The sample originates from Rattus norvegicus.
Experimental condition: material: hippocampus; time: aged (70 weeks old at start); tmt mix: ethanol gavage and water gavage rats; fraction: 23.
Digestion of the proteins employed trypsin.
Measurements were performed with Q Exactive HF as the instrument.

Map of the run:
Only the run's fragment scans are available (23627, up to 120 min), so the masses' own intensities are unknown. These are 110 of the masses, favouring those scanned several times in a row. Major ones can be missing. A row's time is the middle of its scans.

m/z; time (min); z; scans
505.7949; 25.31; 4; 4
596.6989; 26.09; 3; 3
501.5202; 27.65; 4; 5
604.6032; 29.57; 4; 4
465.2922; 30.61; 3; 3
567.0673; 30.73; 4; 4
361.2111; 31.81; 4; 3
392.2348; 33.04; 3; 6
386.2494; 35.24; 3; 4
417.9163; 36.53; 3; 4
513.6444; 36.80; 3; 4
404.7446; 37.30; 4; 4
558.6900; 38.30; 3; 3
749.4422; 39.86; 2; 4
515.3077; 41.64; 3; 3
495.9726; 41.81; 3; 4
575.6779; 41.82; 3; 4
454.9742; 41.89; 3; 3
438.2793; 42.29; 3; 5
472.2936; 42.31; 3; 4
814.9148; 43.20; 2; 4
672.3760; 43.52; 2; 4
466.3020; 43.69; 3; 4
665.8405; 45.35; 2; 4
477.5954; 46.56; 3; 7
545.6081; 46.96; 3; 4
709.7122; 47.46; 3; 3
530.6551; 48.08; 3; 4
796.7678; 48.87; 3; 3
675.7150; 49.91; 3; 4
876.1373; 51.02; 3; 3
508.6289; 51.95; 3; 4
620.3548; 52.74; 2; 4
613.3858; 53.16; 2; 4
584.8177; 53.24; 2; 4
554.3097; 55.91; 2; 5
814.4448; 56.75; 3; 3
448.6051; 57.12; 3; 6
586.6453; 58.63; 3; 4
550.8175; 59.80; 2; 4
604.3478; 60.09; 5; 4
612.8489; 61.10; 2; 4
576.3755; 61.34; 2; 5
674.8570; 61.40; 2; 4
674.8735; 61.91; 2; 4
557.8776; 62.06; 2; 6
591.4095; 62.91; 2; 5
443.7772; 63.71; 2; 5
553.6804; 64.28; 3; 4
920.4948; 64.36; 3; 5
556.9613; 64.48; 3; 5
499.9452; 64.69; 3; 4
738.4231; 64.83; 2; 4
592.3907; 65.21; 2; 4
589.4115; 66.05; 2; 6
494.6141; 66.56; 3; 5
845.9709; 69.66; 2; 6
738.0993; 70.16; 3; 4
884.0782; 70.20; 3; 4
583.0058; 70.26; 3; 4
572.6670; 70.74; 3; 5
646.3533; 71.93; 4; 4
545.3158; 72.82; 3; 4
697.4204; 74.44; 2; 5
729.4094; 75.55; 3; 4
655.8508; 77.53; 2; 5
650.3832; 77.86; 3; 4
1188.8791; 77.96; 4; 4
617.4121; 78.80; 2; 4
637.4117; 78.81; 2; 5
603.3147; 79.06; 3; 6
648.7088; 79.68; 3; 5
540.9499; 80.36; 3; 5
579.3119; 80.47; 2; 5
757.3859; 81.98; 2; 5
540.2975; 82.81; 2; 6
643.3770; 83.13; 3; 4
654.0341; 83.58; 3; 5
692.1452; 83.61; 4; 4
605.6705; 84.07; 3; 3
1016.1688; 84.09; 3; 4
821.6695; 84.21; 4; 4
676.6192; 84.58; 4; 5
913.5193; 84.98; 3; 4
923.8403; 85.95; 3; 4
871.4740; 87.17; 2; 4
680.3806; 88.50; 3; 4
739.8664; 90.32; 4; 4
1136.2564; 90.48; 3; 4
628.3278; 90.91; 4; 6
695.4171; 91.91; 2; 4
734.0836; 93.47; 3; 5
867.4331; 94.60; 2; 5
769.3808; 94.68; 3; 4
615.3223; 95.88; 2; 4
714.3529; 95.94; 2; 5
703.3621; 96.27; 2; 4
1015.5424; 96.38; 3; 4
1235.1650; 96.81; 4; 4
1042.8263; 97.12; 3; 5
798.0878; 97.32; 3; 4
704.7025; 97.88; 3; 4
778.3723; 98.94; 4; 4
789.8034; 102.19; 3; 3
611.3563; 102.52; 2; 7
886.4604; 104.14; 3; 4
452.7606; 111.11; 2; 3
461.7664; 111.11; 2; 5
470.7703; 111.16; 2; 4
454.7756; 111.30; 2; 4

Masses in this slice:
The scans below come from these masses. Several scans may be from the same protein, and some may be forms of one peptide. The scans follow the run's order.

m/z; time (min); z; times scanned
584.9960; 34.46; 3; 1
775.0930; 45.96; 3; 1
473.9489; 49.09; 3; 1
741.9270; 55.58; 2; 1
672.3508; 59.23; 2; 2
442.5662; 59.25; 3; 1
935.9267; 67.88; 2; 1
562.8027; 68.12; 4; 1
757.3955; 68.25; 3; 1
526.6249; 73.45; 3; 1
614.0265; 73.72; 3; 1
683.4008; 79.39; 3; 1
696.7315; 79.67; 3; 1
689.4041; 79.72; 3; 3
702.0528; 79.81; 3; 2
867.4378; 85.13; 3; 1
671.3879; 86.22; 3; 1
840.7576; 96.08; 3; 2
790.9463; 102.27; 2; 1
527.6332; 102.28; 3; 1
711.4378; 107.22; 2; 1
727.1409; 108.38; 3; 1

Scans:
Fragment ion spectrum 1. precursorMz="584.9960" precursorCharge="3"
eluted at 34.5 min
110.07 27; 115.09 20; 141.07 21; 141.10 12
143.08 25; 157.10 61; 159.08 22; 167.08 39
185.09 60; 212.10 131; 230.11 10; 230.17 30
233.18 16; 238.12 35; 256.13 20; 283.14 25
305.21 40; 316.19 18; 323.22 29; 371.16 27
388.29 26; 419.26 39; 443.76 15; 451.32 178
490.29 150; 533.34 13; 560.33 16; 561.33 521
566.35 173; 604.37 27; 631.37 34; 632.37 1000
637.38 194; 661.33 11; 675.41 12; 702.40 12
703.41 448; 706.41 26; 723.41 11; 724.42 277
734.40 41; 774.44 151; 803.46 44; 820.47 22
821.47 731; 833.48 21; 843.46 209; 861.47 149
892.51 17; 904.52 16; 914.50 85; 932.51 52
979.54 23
Peak identities: 451.32 is y1, 566.35 is y2, 637.38 is y3, 724.42 is y4, 821.47 is y5, 892.51 is y6, 979.54 is y7, 419.26 is b1, 490.29 is b2, 561.33 is b3, 632.37 is b4, 703.41 is b5, 774.44 is b6, 861.47 is b7, 932.51 is b8, 706.41 is y4-H2O, 803.46 is y5-H2O, 843.46 is b7-H2O, 914.50 is b8-H2O, 533.34 is a3, 604.37 is a4, 675.41 is a5, 833.48 is a7, 904.52 is a8, 115.09 is int AA-CO, 141.07 is int AS-H2O, 143.08 is int AA, 157.10 is int PS-CO, 159.08 is int AS, 167.08 is int PS-H2O, 185.09 is int PS, 212.10 is int AAS-H2O, 230.11 is int AAS, 238.12 is int SAP-H2O, 256.13 is int SAP, 371.16 is int PSAD, 305.21 is cleaved tag
Best hit: (tmtpro)-NAAAAASAPSADK(tmtpro), almost certain
From: Large ribosomal subunit protein mL53 (Mrpl53, B2RYW4)

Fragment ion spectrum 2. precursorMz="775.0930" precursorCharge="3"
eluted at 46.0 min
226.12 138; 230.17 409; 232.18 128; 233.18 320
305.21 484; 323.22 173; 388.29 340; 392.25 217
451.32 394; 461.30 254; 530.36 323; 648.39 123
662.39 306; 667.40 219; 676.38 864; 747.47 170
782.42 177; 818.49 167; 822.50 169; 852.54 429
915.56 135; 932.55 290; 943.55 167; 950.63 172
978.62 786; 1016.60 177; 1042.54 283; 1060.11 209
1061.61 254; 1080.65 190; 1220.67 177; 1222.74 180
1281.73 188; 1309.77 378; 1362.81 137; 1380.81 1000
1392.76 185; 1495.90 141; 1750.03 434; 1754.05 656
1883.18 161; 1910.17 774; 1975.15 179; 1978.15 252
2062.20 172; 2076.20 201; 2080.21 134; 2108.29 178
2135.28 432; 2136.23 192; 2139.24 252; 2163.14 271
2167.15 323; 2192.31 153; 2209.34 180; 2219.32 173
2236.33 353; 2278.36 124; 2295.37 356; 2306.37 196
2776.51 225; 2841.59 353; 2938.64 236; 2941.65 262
Peak identities: 451.32 is y1, 667.40 is y3, 782.42 is y4, 1042.54 is y6, 852.54 is b2, 1080.65 is b4, 1281.73 is b6, 305.21 is cleaved tag
Best hit: (tmtpro)-K(tmtpro)N(deam)IDSNPYDTDK(tmtpro), more likely than not
From: Vesicle-fusing ATPase (Nsf, Q9QUL6), if the peptide is right

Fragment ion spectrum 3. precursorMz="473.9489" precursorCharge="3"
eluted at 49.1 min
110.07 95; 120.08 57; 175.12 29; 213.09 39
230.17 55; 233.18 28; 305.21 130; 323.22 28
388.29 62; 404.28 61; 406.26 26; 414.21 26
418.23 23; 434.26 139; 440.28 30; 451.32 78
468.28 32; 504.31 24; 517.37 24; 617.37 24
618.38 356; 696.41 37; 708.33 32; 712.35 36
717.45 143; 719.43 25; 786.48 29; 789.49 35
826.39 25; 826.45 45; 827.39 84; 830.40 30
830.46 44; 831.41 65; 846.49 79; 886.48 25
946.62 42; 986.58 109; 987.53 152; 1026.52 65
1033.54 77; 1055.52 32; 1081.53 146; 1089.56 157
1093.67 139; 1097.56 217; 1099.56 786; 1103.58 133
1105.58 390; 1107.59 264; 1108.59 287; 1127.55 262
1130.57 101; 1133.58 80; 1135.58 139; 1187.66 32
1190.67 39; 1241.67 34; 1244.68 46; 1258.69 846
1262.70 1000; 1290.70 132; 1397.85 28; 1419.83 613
Peak identities: 451.32 is y1, 986.58 is y6, 434.26 is b1, 618.38 is b3, 717.45 is b4, 406.26 is a1, 468.28 is prec-NH3+++, 1419.83 is prec, 305.21 is cleaved tag
Best hit: (tmtpro)-ELAVETK(tmtpro) with a sodium ion in place of a proton (+21.982 Da); the site is not settled, less likely
From: Vesicle-fusing ATPase (Nsf, Q9QUL6), if the peptide is right

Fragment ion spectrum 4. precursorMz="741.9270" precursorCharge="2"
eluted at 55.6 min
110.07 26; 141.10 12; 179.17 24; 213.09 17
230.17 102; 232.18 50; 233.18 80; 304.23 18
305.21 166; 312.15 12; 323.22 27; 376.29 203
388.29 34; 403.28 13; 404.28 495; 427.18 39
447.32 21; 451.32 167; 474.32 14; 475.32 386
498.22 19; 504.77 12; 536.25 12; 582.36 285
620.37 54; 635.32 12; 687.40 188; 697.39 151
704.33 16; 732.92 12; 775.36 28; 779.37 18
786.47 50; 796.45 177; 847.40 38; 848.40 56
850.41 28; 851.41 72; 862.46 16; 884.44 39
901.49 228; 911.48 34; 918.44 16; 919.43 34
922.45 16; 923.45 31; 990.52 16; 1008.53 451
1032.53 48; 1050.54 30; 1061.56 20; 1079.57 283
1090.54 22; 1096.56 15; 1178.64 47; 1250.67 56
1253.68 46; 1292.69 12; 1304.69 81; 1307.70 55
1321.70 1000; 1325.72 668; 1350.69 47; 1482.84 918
Peak identities: 451.32 is y1, 582.36 is y2, 697.39 is y3, 796.45 is y4, 911.48 is y5, 1008.53 is y6, 504.77 is y6++, 1079.57 is y7, 404.28 is b1, 475.32 is b2, 687.40 is b4, 786.47 is b5, 901.49 is b6, 1032.53 is b7, 990.52 is y6-H2O, 1061.56 is y7-H2O, 376.29 is a1, 447.32 is a2, 732.92 is prec-H2O++, 1482.84 is prec, 213.09 is int PD, 312.15 is int PDV, 427.18 is int PDVD, 305.21 is cleaved tag
Best hit: (tmtpro)-VAPDVDMK(tmtpro), almost certain
From: Aminoacylase-1A (Acy1a, Q6AYS7) (or a close relative)

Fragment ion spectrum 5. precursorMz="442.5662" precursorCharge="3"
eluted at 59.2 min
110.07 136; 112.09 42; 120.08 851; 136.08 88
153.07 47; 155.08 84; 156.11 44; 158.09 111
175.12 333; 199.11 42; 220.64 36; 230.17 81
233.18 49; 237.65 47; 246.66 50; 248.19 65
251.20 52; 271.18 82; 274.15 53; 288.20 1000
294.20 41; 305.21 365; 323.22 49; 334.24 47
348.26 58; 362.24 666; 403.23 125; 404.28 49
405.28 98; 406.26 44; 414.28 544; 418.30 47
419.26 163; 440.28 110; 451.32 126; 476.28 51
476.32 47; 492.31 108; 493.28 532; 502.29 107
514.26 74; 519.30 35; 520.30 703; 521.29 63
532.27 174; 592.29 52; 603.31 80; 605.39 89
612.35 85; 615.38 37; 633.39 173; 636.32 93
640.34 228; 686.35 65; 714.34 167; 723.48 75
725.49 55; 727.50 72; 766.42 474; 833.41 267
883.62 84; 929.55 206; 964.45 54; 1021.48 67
Peak identities: 175.12 is y1, 288.20 is y2, 403.23 is y3, 532.27 is y4, 603.31 is y5, 686.35 is y6, 833.41 is y7, 964.45 is y8, 362.24 is b1, 493.28 is b2, 640.34 is b3, 158.09 is y1-NH3, 271.18 is y2-NH3, 514.26 is y4-H2O, 334.24 is a1, 612.35 is a3, 155.08 is int T(-h2o)A, 112.09 is Imm-R-NH3, 120.08 is Imm-F, 305.21 is cleaved tag
Best hit: (tmtpro)-GMFT(-h2o)AEDLR, highly likely
From: V-type proton ATPase subunit F (Atp6v1f, P50408)

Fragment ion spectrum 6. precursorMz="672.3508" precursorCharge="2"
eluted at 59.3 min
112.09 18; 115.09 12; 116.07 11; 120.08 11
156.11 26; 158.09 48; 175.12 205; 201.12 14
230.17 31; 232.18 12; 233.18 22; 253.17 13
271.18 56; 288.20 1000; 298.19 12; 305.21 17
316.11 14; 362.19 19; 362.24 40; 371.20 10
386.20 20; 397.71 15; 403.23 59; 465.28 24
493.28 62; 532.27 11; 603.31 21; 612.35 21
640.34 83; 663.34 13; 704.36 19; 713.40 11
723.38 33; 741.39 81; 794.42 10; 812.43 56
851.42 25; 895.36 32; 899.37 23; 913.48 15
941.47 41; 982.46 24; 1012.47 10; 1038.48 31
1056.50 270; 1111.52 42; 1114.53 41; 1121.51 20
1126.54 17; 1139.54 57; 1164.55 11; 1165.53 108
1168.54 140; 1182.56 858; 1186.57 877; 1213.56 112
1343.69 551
Compared with scan 5, the neutral mass is about 18.01 Da heavier. The peaks in common include scan 5's b1, b2, b3, y1, y2, y3, y4 and y5. Moved by the same mass: that scan's y6 to 704.36, y7 to 851.42, y8 to 982.46.
Peak identities: 175.12 is y1, 288.20 is y2, 403.23 is y3, 532.27 is y4, 603.31 is y5, 704.36 is y6, 851.42 is y7, 982.46 is y8, 362.24 is b1, 493.28 is b2, 640.34 is b3, 741.39 is b4, 812.43 is b5, 941.47 is b6, 1056.50 is b7, 158.09 is y1-NH3, 271.18 is y2-NH3, 386.20 is y3-NH3, 723.38 is b4-H2O, 794.42 is b5-H2O, 1038.48 is b7-H2O, 465.28 is a2, 612.35 is a3, 713.40 is a4, 913.48 is a6, 663.34 is prec-H2O++, 1343.69 is prec, 316.11 is int AED, 112.09 is Imm-R-NH3, 120.08 is Imm-F, 305.21 is cleaved tag
Best hit: (tmtpro)-GMFTAEDLR, almost certain
From: V-type proton ATPase subunit F (Atp6v1f, P50408)

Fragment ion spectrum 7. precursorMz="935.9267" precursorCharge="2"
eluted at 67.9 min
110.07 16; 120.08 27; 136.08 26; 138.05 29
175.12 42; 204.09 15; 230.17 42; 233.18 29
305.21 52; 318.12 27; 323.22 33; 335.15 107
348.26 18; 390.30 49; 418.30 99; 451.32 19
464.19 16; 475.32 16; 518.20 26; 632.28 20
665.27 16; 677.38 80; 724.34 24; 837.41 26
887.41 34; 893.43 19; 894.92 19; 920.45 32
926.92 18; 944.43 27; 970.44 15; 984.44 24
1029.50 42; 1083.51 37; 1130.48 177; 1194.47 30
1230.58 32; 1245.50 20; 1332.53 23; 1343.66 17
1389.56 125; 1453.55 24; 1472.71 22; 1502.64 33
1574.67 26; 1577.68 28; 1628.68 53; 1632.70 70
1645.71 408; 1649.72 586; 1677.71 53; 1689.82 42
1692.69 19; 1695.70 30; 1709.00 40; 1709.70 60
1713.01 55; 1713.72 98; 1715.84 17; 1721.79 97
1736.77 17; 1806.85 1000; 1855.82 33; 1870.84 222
Peak identities: 175.12 is y1, 335.15 is y2, 464.19 is y3, 724.34 is y5, 887.41 is y6, 1194.47 is y8, 1453.55 is y11, 418.30 is b1, 475.32 is b2, 677.38 is b4, 837.41 is b5, 984.44 is b6, 318.12 is y2-NH3, 970.44 is y7-CH4SO, 1130.48 is y8-CH4SO, 1245.50 is y9-CH4SO, 1332.53 is y10-CH4SO, 1389.56 is y11-CH4SO, 920.45 is b6-CH4SO, 1083.51 is b7-CH4SO, 1230.58 is b8-CH4SO, 1343.66 is b9-CH4SO, 1472.71 is b10-CH4SO, 390.30 is a1, 926.92 is prec-H2O++, 1870.84 is prec, 120.08 is Imm-F, 136.08 is Imm-Y, 305.21 is cleaved tag
Best hit: (tmtpro)-LGSDC(cam)M(ox)YFLEC(cam)R, highly likely
From: E3 ubiquitin-protein ligase RNF14 (Rnf14, A6J3G1)

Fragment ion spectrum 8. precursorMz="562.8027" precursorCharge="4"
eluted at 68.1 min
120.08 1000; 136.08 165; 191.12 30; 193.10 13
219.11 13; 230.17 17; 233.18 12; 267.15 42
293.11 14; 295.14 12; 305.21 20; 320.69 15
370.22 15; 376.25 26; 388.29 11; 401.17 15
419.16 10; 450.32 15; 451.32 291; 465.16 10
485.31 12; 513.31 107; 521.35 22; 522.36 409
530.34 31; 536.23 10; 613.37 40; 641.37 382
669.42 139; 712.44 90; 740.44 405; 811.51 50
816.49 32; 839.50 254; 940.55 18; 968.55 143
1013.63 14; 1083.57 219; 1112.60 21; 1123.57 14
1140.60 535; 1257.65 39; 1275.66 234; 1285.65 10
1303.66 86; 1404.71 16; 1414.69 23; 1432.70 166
Peak identities: 451.32 is y1, 522.36 is y2, 669.42 is y3, 816.49 is y4, 376.25 is b1, 513.31 is b2, 641.37 is b3, 740.44 is b4, 839.50 is b5, 968.55 is b6, 1083.57 is b7, 1140.60 is b8, 1303.66 is b9, 1432.70 is b10, 1123.57 is b8-NH3, 1285.65 is b9-H2O, 1414.69 is b10-H2O, 485.31 is a2, 613.37 is a3, 712.44 is a4, 811.51 is a5, 940.55 is a6, 1112.60 is a8, 1275.66 is a9, 1404.71 is a10, 191.12 is int FA-CO, 219.11 is int FA, 267.15 is int FF-CO, 293.11 is int YE, 295.14 is int FF, 401.17 is int VEDG, 465.16 is int EDGY, 120.08 is Imm-F, 136.08 is Imm-Y, 305.21 is cleaved tag
Best hit: (tmtpro)-AHQVVEDGYEFFAK(tmtpro), almost certain
From: Serine/threonine-protein phosphatase PP1-gamma catalytic subunit (Ppp1cc, P63088) (or a close relative)

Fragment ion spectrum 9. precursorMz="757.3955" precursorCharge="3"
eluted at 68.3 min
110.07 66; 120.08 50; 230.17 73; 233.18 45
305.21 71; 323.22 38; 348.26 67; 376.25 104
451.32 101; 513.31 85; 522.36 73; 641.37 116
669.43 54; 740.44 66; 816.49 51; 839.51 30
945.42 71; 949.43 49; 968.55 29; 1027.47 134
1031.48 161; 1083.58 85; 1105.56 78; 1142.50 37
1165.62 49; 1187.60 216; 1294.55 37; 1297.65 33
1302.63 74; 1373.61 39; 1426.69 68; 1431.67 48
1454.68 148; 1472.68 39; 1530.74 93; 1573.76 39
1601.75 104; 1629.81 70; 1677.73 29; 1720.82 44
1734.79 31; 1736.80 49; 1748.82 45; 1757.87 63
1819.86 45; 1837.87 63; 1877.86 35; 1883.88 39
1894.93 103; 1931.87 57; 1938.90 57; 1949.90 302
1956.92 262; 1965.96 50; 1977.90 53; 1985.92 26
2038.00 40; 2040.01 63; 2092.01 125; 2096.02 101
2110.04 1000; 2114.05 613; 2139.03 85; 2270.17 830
Compared with scan 8, the neutral mass is about 21.98 Da heavier. Recurring here: that scan's b3, b4, b5, b6, y1, y2, y3 and y4. Moved by the same mass: scan 8's b7 to 1105.56, b10 to 1454.68.
Peak identities: 451.32 is y1, 522.36 is y2, 669.43 is y3, 816.49 is y4, 1165.62 is y7, 1302.63 is y8, 1431.67 is y9, 1530.74 is y10, 1629.81 is y11, 1757.87 is y12, 1894.93 is y13, 376.25 is b1, 513.31 is b2, 641.37 is b3, 740.44 is b4, 839.51 is b5, 968.55 is b6, 1105.56 is b7, 1454.68 is b10, 1601.75 is b11, 1748.82 is b12, 1819.86 is b13, 348.26 is a1, 1426.69 is a10, 1573.76 is a11, 1720.82 is a12, 2270.17 is prec, 110.07 is Imm-H, 120.08 is Imm-F, 305.21 is cleaved tag
Best hit: (tmtpro)-AHQVVEDGYEFFAK(tmtpro) with a sodium ion in place of a proton (+21.982 Da) (unlocalised), highly likely
From: Serine/threonine-protein phosphatase PP1-gamma catalytic subunit (Ppp1cc, P63088) (or a close relative)

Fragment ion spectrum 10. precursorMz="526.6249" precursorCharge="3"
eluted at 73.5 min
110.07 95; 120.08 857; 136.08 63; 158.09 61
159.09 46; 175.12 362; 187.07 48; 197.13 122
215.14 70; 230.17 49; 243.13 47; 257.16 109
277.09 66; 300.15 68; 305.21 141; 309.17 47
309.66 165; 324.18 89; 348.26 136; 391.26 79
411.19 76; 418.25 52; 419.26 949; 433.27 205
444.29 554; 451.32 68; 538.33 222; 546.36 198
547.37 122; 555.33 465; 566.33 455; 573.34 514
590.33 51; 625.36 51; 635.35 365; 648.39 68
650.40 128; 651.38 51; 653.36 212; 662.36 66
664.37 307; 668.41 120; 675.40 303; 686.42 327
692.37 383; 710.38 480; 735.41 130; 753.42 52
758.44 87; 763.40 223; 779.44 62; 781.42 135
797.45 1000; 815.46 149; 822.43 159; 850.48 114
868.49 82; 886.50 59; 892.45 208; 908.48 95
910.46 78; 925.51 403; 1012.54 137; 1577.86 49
Peak identities: 175.12 is y1, 444.29 is y4, 573.34 is y5, 686.42 is y6, 797.45 is y7, 868.49 is y8, 925.51 is y9, 1012.54 is y10, 419.26 is b1, 566.33 is b2, 653.36 is b3, 710.38 is b4, 781.42 is b5, 892.45 is b6, 158.09 is y1-NH3, 257.16 is y2-NH3, 555.33 is y5-H2O, 668.41 is y6-H2O, 779.44 is y7-H2O, 850.48 is y8-H2O, 908.48 is y9-NH3, 635.35 is b3-H2O, 692.37 is b4-H2O, 763.40 is b5-H2O, 391.26 is a1, 538.33 is a2, 625.36 is a3, 753.42 is a5, 1577.86 is prec, 187.07 is int EG, 215.14 is int LE-CO, 243.13 is int LE, 300.15 is int LEG, 411.19 is int E(-h2o)LEG, 120.08 is Imm-F, 305.21 is cleaved tag
Best hit: (tmtpro)-NFSGAE(-h2o)LEGLVR, more likely than not or (tmtpro)-NFSGAELE(-h2o)GLVR, less likely
Same sequence; the site is what is uncertain.
From: Vesicle-fusing ATPase (Nsf, Q9QUL6)

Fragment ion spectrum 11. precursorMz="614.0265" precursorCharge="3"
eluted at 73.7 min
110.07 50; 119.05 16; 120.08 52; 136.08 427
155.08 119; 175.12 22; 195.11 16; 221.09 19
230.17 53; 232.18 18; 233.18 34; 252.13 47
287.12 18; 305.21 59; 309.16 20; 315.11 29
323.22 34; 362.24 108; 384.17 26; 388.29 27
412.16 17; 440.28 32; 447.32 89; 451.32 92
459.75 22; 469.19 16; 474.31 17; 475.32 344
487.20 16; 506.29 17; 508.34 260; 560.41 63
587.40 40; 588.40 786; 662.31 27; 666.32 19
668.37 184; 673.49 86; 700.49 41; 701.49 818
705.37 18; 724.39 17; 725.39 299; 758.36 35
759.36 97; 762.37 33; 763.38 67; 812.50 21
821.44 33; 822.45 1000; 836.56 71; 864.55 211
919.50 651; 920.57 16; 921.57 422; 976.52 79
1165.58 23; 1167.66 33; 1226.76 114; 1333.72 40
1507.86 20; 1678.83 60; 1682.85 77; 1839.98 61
Peak identities: 451.32 is y1, 508.34 is y2, 668.37 is y3, 725.39 is y4, 822.45 is y5, 919.50 is y6, 976.52 is y7, 362.24 is b1, 475.32 is b2, 588.40 is b3, 701.49 is b4, 864.55 is b5, 921.57 is b6, 447.32 is a2, 560.41 is a3, 673.49 is a4, 836.56 is a5, 155.08 is int GP, 195.11 is int PP, 221.09 is int YG, 252.13 is int GPP, 309.16 is int GPPG, 315.11 is int PGC(cam), 412.16 is int PPGC(cam), 469.19 is int PPGC(cam)G, 136.08 is Imm-Y, 305.21 is cleaved tag
Best hit: (tmtpro)-GILLYGPPGC(cam)GK(tmtpro), almost certain
From: Vesicle-fusing ATPase (Nsf, Q9QUL6)

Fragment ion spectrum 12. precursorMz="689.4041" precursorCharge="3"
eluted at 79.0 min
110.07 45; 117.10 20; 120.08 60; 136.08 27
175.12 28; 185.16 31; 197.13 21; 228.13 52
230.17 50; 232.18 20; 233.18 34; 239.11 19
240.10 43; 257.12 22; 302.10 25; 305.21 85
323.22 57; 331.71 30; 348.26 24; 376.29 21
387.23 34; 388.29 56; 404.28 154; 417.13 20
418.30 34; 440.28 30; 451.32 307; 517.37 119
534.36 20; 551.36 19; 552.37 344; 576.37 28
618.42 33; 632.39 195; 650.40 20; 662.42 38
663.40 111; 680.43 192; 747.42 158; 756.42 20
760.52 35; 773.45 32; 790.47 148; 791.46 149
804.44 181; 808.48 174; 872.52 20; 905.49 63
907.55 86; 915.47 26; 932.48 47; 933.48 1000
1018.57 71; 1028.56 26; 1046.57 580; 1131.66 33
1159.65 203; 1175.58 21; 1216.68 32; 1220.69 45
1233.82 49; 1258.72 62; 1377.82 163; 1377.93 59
Peak identities: 451.32 is y1, 552.37 is y2, 680.43 is y3, 808.48 is y4, 907.55 is y5, 404.28 is b1, 517.37 is b2, 632.39 is b3, 747.42 is b4, 804.44 is b5, 933.48 is b6, 1046.57 is b7, 1159.65 is b8, 1258.72 is b9, 534.36 is y2-H2O, 662.42 is y3-H2O, 663.40 is y3-NH3, 331.71 is y3-H2O++, 790.47 is y4-H2O, 791.46 is y4-NH3, 915.47 is b6-H2O, 1028.56 is b7-H2O, 376.29 is a1, 905.49 is a6, 1018.57 is a7, 1131.66 is a8, 228.13 is int VQ, 257.12 is int QQ, 302.10 is int DGE, 417.13 is int DDGE, 305.21 is cleaved tag
Best hit: (tmtpro)-VLDDGELLVQQTK(tmtpro), almost certain
From: Vesicle-fusing ATPase (Nsf, Q9QUL6)

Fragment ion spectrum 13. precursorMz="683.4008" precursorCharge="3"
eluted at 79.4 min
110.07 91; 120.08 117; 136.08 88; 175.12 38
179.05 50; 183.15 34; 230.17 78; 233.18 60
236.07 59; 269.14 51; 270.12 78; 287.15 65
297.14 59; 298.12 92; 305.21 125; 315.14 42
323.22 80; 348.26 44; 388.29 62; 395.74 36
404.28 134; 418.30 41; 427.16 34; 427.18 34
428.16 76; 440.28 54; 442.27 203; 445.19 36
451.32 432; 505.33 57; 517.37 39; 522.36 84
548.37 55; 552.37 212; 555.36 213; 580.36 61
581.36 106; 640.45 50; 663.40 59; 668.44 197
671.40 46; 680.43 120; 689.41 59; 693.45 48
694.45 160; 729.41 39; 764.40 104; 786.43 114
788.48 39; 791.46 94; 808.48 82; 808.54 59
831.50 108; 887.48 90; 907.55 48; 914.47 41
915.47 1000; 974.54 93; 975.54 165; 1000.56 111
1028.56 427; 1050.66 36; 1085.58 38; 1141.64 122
Peak identities: 451.32 is y1, 552.37 is y2, 680.43 is y3, 808.48 is y4, 907.55 is y5, 404.28 is b1, 517.37 is b2, 729.41 is b4, 786.43 is b5, 915.47 is b6, 1028.56 is b7, 1141.64 is b8, 663.40 is y3-NH3, 791.46 is y4-NH3, 395.74 is y4-H2O++, 887.48 is a6, 1000.56 is a7, 305.21 is cleaved tag
Best hit: (tmtpro)-VLDD(-h2o)GELLVQQTK(tmtpro), about even or (tmtpro)-VLD(-h2o)DGELLVQQTK(tmtpro), about even
Same sequence; the site is what is uncertain.
From: Vesicle-fusing ATPase (Nsf, Q9QUL6)

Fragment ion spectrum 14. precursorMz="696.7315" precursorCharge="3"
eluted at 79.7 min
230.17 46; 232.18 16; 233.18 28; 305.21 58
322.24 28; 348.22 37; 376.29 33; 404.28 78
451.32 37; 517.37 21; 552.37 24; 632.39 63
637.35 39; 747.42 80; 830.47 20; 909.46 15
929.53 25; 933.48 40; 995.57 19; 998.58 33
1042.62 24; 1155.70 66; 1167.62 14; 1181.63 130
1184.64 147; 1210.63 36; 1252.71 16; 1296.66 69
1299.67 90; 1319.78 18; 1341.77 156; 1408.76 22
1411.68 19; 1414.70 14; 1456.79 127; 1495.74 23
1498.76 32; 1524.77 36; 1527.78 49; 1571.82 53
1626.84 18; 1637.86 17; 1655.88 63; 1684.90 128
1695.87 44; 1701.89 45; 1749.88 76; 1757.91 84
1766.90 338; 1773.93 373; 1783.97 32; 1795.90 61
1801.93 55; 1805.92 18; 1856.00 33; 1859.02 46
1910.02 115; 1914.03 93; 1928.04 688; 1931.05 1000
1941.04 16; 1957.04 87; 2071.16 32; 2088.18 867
Peak identities: -
Best hit: no reliable match

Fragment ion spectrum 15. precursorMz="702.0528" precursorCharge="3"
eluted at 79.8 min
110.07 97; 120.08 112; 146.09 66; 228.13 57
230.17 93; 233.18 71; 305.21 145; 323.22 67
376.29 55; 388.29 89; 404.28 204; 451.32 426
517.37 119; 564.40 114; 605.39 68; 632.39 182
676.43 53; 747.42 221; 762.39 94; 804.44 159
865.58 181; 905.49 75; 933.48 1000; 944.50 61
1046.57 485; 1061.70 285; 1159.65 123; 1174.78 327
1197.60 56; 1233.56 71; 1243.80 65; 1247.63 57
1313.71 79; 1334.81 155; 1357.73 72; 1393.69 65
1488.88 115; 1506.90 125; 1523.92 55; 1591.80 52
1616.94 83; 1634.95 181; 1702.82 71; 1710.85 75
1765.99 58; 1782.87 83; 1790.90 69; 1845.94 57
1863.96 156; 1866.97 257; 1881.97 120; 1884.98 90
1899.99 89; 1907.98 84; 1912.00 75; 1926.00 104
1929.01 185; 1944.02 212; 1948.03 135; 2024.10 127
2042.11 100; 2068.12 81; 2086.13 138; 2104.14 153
Peak identities: -
Best hit: none found

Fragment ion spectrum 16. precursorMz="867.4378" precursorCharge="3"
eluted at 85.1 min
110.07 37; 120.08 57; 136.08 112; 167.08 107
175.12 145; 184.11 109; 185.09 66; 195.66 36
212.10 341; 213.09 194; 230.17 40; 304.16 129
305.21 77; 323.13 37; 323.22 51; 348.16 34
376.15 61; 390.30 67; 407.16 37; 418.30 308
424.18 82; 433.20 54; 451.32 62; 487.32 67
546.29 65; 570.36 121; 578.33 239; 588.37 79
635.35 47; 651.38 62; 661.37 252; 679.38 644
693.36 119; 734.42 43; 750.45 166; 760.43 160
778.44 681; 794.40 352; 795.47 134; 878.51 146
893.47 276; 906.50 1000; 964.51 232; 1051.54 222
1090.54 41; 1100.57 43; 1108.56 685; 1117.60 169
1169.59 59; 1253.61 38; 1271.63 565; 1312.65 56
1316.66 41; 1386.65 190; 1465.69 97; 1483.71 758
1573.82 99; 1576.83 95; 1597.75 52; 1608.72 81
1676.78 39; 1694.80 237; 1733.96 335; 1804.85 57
Peak identities: 175.12 is y1, 304.16 is y2, 433.20 is y3, 546.29 is y4, 693.36 is y5, 794.40 is y6, 893.47 is y7, 964.51 is y8, 1051.54 is y9, 1108.56 is y10, 1271.63 is y11, 1386.65 is y12, 1483.71 is y13, 1597.75 is y14, 1694.80 is y15, 418.30 is b1, 578.33 is b2, 679.38 is b3, 778.44 is b4, 906.50 is b5, 1117.60 is b7, 1090.54 is y10-H2O, 1253.61 is y11-H2O, 1465.69 is y13-H2O, 1676.78 is y15-H2O, 1804.85 is y16-H2O, 661.37 is b3-H2O, 760.43 is b4-H2O, 1100.57 is b7-NH3, 1312.65 is b9-NH3, 390.30 is a1, 651.38 is a3, 750.45 is a4, 878.51 is a5, 184.11 is int PN-CO, 185.09 is int PD-CO, 212.10 is int PN, 213.09 is int PD, 376.15 is int PDY, 424.18 is int PNPD, 120.08 is Imm-F, 136.08 is Imm-Y, 305.21 is cleaved tag
Best hit: (tmtpro)-IC(cam)TVQPNPDYGSAVTFLEER, almost certain
From: Aminoacylase-1A (Acy1a, Q6AYS7)

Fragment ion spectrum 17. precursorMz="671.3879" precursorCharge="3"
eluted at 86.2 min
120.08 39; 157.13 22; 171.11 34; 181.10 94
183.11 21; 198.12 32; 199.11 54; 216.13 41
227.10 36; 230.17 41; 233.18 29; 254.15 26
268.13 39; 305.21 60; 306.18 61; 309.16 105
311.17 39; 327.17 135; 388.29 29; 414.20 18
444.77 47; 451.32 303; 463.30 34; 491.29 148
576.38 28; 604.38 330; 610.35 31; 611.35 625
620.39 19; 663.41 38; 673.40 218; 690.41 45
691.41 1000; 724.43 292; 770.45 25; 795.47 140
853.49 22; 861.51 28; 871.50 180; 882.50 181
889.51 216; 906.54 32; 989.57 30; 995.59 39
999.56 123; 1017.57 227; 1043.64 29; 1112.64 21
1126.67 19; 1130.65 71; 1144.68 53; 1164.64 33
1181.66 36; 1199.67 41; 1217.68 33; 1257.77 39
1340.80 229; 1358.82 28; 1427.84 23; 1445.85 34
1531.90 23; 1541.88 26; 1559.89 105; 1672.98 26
Peak identities: 451.32 is y1, 611.35 is y2, 306.18 is y2++, 724.43 is y3, 795.47 is y4, 882.50 is y5, 995.59 is y6, 491.29 is b1, 604.38 is b2, 691.41 is b3, 889.51 is b5, 1017.57 is b6, 1130.65 is b7, 1217.68 is b8, 673.40 is b3-H2O, 770.45 is b4-H2O, 871.50 is b5-H2O, 999.56 is b6-H2O, 1112.64 is b7-H2O, 1199.67 is b8-H2O, 463.30 is a1, 576.38 is a2, 663.41 is a3, 861.51 is a5, 989.57 is a6, 171.11 is int PT-CO, 181.10 is int PT-H2O, 199.11 is int PT, 309.16 is int PTQ-H2O, 327.17 is int PTQ, 414.20 is int SPTQ, 305.21 is cleaved tag
Best hit: (tmtpro)-WLSPTQLSALC(cam)K(tmtpro), almost certain
From: E3 ubiquitin-protein ligase RNF14 (Rnf14, A6J3G1)

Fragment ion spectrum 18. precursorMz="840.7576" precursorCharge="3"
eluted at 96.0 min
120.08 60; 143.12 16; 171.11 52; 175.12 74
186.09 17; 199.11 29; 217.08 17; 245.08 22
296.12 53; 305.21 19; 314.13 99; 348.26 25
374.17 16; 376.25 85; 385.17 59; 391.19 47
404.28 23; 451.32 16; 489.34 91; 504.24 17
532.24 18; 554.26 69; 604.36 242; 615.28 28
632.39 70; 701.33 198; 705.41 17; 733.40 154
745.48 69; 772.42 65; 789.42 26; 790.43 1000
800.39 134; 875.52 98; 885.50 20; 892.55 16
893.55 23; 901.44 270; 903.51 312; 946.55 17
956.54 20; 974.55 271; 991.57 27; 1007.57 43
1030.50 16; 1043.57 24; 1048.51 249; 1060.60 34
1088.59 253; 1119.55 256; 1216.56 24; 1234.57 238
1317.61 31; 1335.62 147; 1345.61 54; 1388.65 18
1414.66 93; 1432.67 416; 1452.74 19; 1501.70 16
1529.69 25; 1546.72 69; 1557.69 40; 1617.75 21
Peak identities: 175.12 is y1, 391.19 is y3, 554.26 is y4, 701.33 is y5, 800.39 is y6, 901.44 is y7, 1048.51 is y8, 1119.55 is y9, 1234.57 is y10, 1335.62 is y11, 1432.67 is y12, 1546.72 is y13, 1617.75 is y14, 376.25 is b1, 489.34 is b2, 604.36 is b3, 733.40 is b4, 790.43 is b5, 903.51 is b6, 974.55 is b7, 1088.59 is b8, 374.17 is y3-NH3, 1030.50 is y8-H2O, 1216.56 is y10-H2O, 1317.61 is y11-H2O, 1414.66 is y12-H2O, 1529.69 is y13-NH3, 772.42 is b5-H2O, 885.50 is b6-H2O, 956.54 is b7-H2O, 348.26 is a1, 705.41 is a4, 875.52 is a6, 946.55 is a7, 1060.60 is a8, 143.12 is int GL-CO, 171.11 is int GL, 186.09 is int AN, 199.11 is int PT, 217.08 is int TD, 245.08 is int DE, 296.12 is int PTD-H2O, 314.13 is int PTD, 385.17 is int PTDA, 532.24 is int PTDAF, 120.08 is Imm-F, 305.21 is cleaved tag
Best hit: (tmtpro)-ALDEGLANPTDAFTVFYSER, almost certain
From: Aminoacylase-1A (Acy1a, Q6AYS7) (or a close relative)

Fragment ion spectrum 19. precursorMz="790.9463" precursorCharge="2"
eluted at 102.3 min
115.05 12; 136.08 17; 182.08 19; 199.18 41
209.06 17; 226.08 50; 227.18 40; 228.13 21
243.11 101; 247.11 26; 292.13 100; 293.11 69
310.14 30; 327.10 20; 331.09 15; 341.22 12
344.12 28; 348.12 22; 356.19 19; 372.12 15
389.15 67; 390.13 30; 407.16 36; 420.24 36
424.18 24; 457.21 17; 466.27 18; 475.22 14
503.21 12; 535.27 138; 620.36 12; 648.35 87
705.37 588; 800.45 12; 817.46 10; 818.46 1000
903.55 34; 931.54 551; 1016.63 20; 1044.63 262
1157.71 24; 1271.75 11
Peak identities: 182.08 is y1, 310.14 is y2, 424.18 is y3, 420.24 is b1, 535.27 is b2, 648.35 is b3, 705.37 is b4, 818.46 is b5, 931.54 is b6, 1044.63 is b7, 1157.71 is b8, 1271.75 is b9, 292.13 is y2-H2O, 293.11 is y2-NH3, 407.16 is y3-NH3, 800.45 is b5-H2O, 620.36 is a3, 903.55 is a6, 1016.63 is a7, 199.18 is int II-CO, 227.18 is int II, 228.13 is int IN, 243.11 is int NQ, 341.22 is int LIN, 356.19 is int INQ, 136.08 is Imm-Y
Best hit: (tmtpro)-DDIGIILINQY, almost certain
From: V-type proton ATPase subunit F (Atp6v1f, P50408)

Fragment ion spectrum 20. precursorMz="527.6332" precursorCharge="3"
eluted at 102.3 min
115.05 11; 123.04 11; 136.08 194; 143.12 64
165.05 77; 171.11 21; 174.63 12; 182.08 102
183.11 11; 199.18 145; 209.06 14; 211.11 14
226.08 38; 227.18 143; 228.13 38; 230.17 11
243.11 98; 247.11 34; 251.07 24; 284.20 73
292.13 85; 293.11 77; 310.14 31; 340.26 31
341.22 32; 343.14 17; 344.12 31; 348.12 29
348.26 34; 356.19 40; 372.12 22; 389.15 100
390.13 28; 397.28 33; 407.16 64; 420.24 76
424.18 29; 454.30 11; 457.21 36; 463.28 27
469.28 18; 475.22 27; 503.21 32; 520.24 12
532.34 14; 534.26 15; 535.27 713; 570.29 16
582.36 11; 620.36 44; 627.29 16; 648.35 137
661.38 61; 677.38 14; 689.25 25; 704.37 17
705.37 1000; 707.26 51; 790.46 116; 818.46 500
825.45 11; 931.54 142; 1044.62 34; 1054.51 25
Same neutral mass as scan 19, in a different charge state and at about the same time. Recurring here: scan 19's b3, b4, b5, b6, b7, y1, y2 and y3.
Peak identities: 182.08 is y1, 310.14 is y2, 424.18 is y3, 420.24 is b1, 535.27 is b2, 648.35 is b3, 705.37 is b4, 818.46 is b5, 931.54 is b6, 1044.62 is b7, 292.13 is y2-H2O, 293.11 is y2-NH3, 407.16 is y3-NH3, 520.24 is y4-NH3, 620.36 is a3, 677.38 is a4, 790.46 is a5, 143.12 is int IG-CO, 171.11 is int IG, 199.18 is int II-CO, 227.18 is int II, 228.13 is int IN, 243.11 is int NQ, 284.20 is int IGI, 340.26 is int IIL, 341.22 is int LIN, 356.19 is int INQ, 397.28 is int IGII, 454.30 is int ILIN, 469.28 is int LINQ, 136.08 is Imm-Y
Best hit: (tmtpro)-DDIGIILINQY, almost certain
From: V-type proton ATPase subunit F (Atp6v1f, P50408)

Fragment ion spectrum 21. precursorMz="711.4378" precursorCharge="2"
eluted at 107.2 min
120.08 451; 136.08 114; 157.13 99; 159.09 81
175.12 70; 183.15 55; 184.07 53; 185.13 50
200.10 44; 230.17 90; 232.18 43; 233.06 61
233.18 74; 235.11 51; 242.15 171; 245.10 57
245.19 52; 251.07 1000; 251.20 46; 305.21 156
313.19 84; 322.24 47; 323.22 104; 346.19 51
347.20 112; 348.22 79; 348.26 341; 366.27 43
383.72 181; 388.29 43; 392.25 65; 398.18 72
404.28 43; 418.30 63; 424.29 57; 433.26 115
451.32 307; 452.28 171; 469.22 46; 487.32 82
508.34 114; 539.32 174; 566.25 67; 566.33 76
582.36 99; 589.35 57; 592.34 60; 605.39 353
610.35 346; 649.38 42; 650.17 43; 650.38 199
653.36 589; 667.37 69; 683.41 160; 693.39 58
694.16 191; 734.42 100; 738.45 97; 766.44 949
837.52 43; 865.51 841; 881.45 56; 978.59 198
Peak identities: 245.19 is y2, 452.28 is b1, 539.32 is b2, 653.36 is b3, 766.44 is b4, 865.51 is b5, 978.59 is b6, 424.29 is a1, 738.45 is a4, 837.52 is a5, 313.19 is int LQA, 120.08 is Imm-F, 305.21 is cleaved tag
Best hit: (tmtpro)-FSNLVLQALL, almost certain
From: Vesicle-fusing ATPase (Nsf, Q9QUL6)

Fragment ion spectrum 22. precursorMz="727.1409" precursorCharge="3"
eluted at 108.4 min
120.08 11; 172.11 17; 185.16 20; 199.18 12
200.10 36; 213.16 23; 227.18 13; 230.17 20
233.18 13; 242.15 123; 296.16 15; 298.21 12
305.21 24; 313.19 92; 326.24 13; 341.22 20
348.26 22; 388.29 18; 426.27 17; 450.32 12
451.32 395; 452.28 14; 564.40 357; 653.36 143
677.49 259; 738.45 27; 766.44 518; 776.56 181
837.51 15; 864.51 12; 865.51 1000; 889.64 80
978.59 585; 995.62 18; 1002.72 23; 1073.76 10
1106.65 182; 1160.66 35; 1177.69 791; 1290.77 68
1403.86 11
Against scan 21, the neutral mass is about 757.54 Da heavier. Shared peaks include scan 21's b1, b3, b4, b5 and b6. Shifted by that mass: scan 21's y2 to 1002.72 (y6 here).
Peak identities: 451.32 is y1, 564.40 is y2, 677.49 is y3, 776.56 is y4, 889.64 is y5, 1002.72 is y6, 1073.76 is y7, 452.28 is b1, 653.36 is b3, 766.44 is b4, 865.51 is b5, 978.59 is b6, 1106.65 is b7, 1177.69 is b8, 1290.77 is b9, 1403.86 is b10, 1160.66 is b8-NH3, 738.45 is a4, 837.51 is a5, 172.11 is int QA-CO, 185.16 is int LV-CO, 199.18 is int LL-CO, 200.10 is int QA, 213.16 is int LV, 227.18 is int LL, 242.15 is int LQ, 298.21 is int ALL, 313.19 is int LQA, 326.24 is int LVL, 341.22 is int VLQ, 426.27 is int LQAL, 120.08 is Imm-F, 305.21 is cleaved tag
Best hit: (tmtpro)-FSNLVLQALLVLLK(tmtpro), almost certain
From: Vesicle-fusing ATPase (Nsf, Q9QUL6)

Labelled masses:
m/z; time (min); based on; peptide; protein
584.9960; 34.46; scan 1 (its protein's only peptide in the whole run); (tmtpro)-NAAAAASAPSADK(tmtpro); Mrpl53 (rests on one peptide)
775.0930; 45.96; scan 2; (tmtpro)-K(tmtpro)N(deam)IDSNPYDTDK(tmtpro) (uncertain); Nsf, if the peptide is right
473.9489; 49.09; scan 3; (tmtpro)-ELAVETK(tmtpro) and a sodium ion in place of a proton (+21.982 Da), position not fixed by the fragments (only a guess); Nsf, if the peptide is right
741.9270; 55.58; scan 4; (tmtpro)-VAPDVDMK(tmtpro); Acy1a (or a close relative)
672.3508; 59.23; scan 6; (tmtpro)-GMFTAEDLR; Atp6v1f
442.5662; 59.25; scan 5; (tmtpro)-GMFT(-h2o)AEDLR; Atp6v1f
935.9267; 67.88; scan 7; (tmtpro)-LGSDC(cam)M(ox)YFLEC(cam)R; Rnf14
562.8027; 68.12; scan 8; (tmtpro)-AHQVVEDGYEFFAK(tmtpro); Ppp1cc (or a close relative)
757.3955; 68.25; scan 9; (tmtpro)-AHQVVEDGYEFFAK(tmtpro) and a sodium ion in place of a proton (+21.982 Da), position not fixed by the fragments; Ppp1cc (or a close relative)
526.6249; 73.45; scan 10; (tmtpro)-NFSGAE(-h2o)LEGLVR (site uncertain); Nsf
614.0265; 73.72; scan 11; (tmtpro)-GILLYGPPGC(cam)GK(tmtpro); Nsf
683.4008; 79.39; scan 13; (tmtpro)-VLDD(-h2o)GELLVQQTK(tmtpro) (site uncertain); Nsf
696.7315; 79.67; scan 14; no label; -
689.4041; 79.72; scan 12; (tmtpro)-VLDDGELLVQQTK(tmtpro); Nsf
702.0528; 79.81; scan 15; no label; -
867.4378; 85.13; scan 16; (tmtpro)-IC(cam)TVQPNPDYGSAVTFLEER; Acy1a
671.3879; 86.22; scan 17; (tmtpro)-WLSPTQLSALC(cam)K(tmtpro); Rnf14
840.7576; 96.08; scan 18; (tmtpro)-ALDEGLANPTDAFTVFYSER; Acy1a (or a close relative)
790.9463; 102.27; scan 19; (tmtpro)-DDIGIILINQY; Atp6v1f
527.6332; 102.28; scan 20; (tmtpro)-DDIGIILINQY; Atp6v1f
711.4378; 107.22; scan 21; (tmtpro)-FSNLVLQALL; Nsf
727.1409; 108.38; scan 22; (tmtpro)-FSNLVLQALLVLLK(tmtpro); Nsf

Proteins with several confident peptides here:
- Scans 4, 16 and 18: 3 peptides of Aminoacylase-1A (Acy1a, Q6AYS7). These scans cover residues 22-41, 172-191 and 277-284 of its 408 residues. 2 of the peptides could also come from a close relative.
- Scans 5, 6, 19 and 20: 2 peptides of V-type proton ATPase subunit F (Atp6v1f, P50408). These scans cover residues 59-69 and 111-119 of its 119 residues.
- Scans 7 and 17: 2 peptides of E3 ubiquitin-protein ligase RNF14 (Rnf14, A6J3G1). These scans cover residues 97-108 and 233-244 of its 479 residues.
- Scans 10, 11, 12, 13, 21 and 22: 5 peptides of Vesicle-fusing ATPase (Nsf, Q9QUL6). These scans cover residues 255-266, 435-446, 517-529 and 618-631 of its 744 residues. Scans 2 and 3 may belong here too.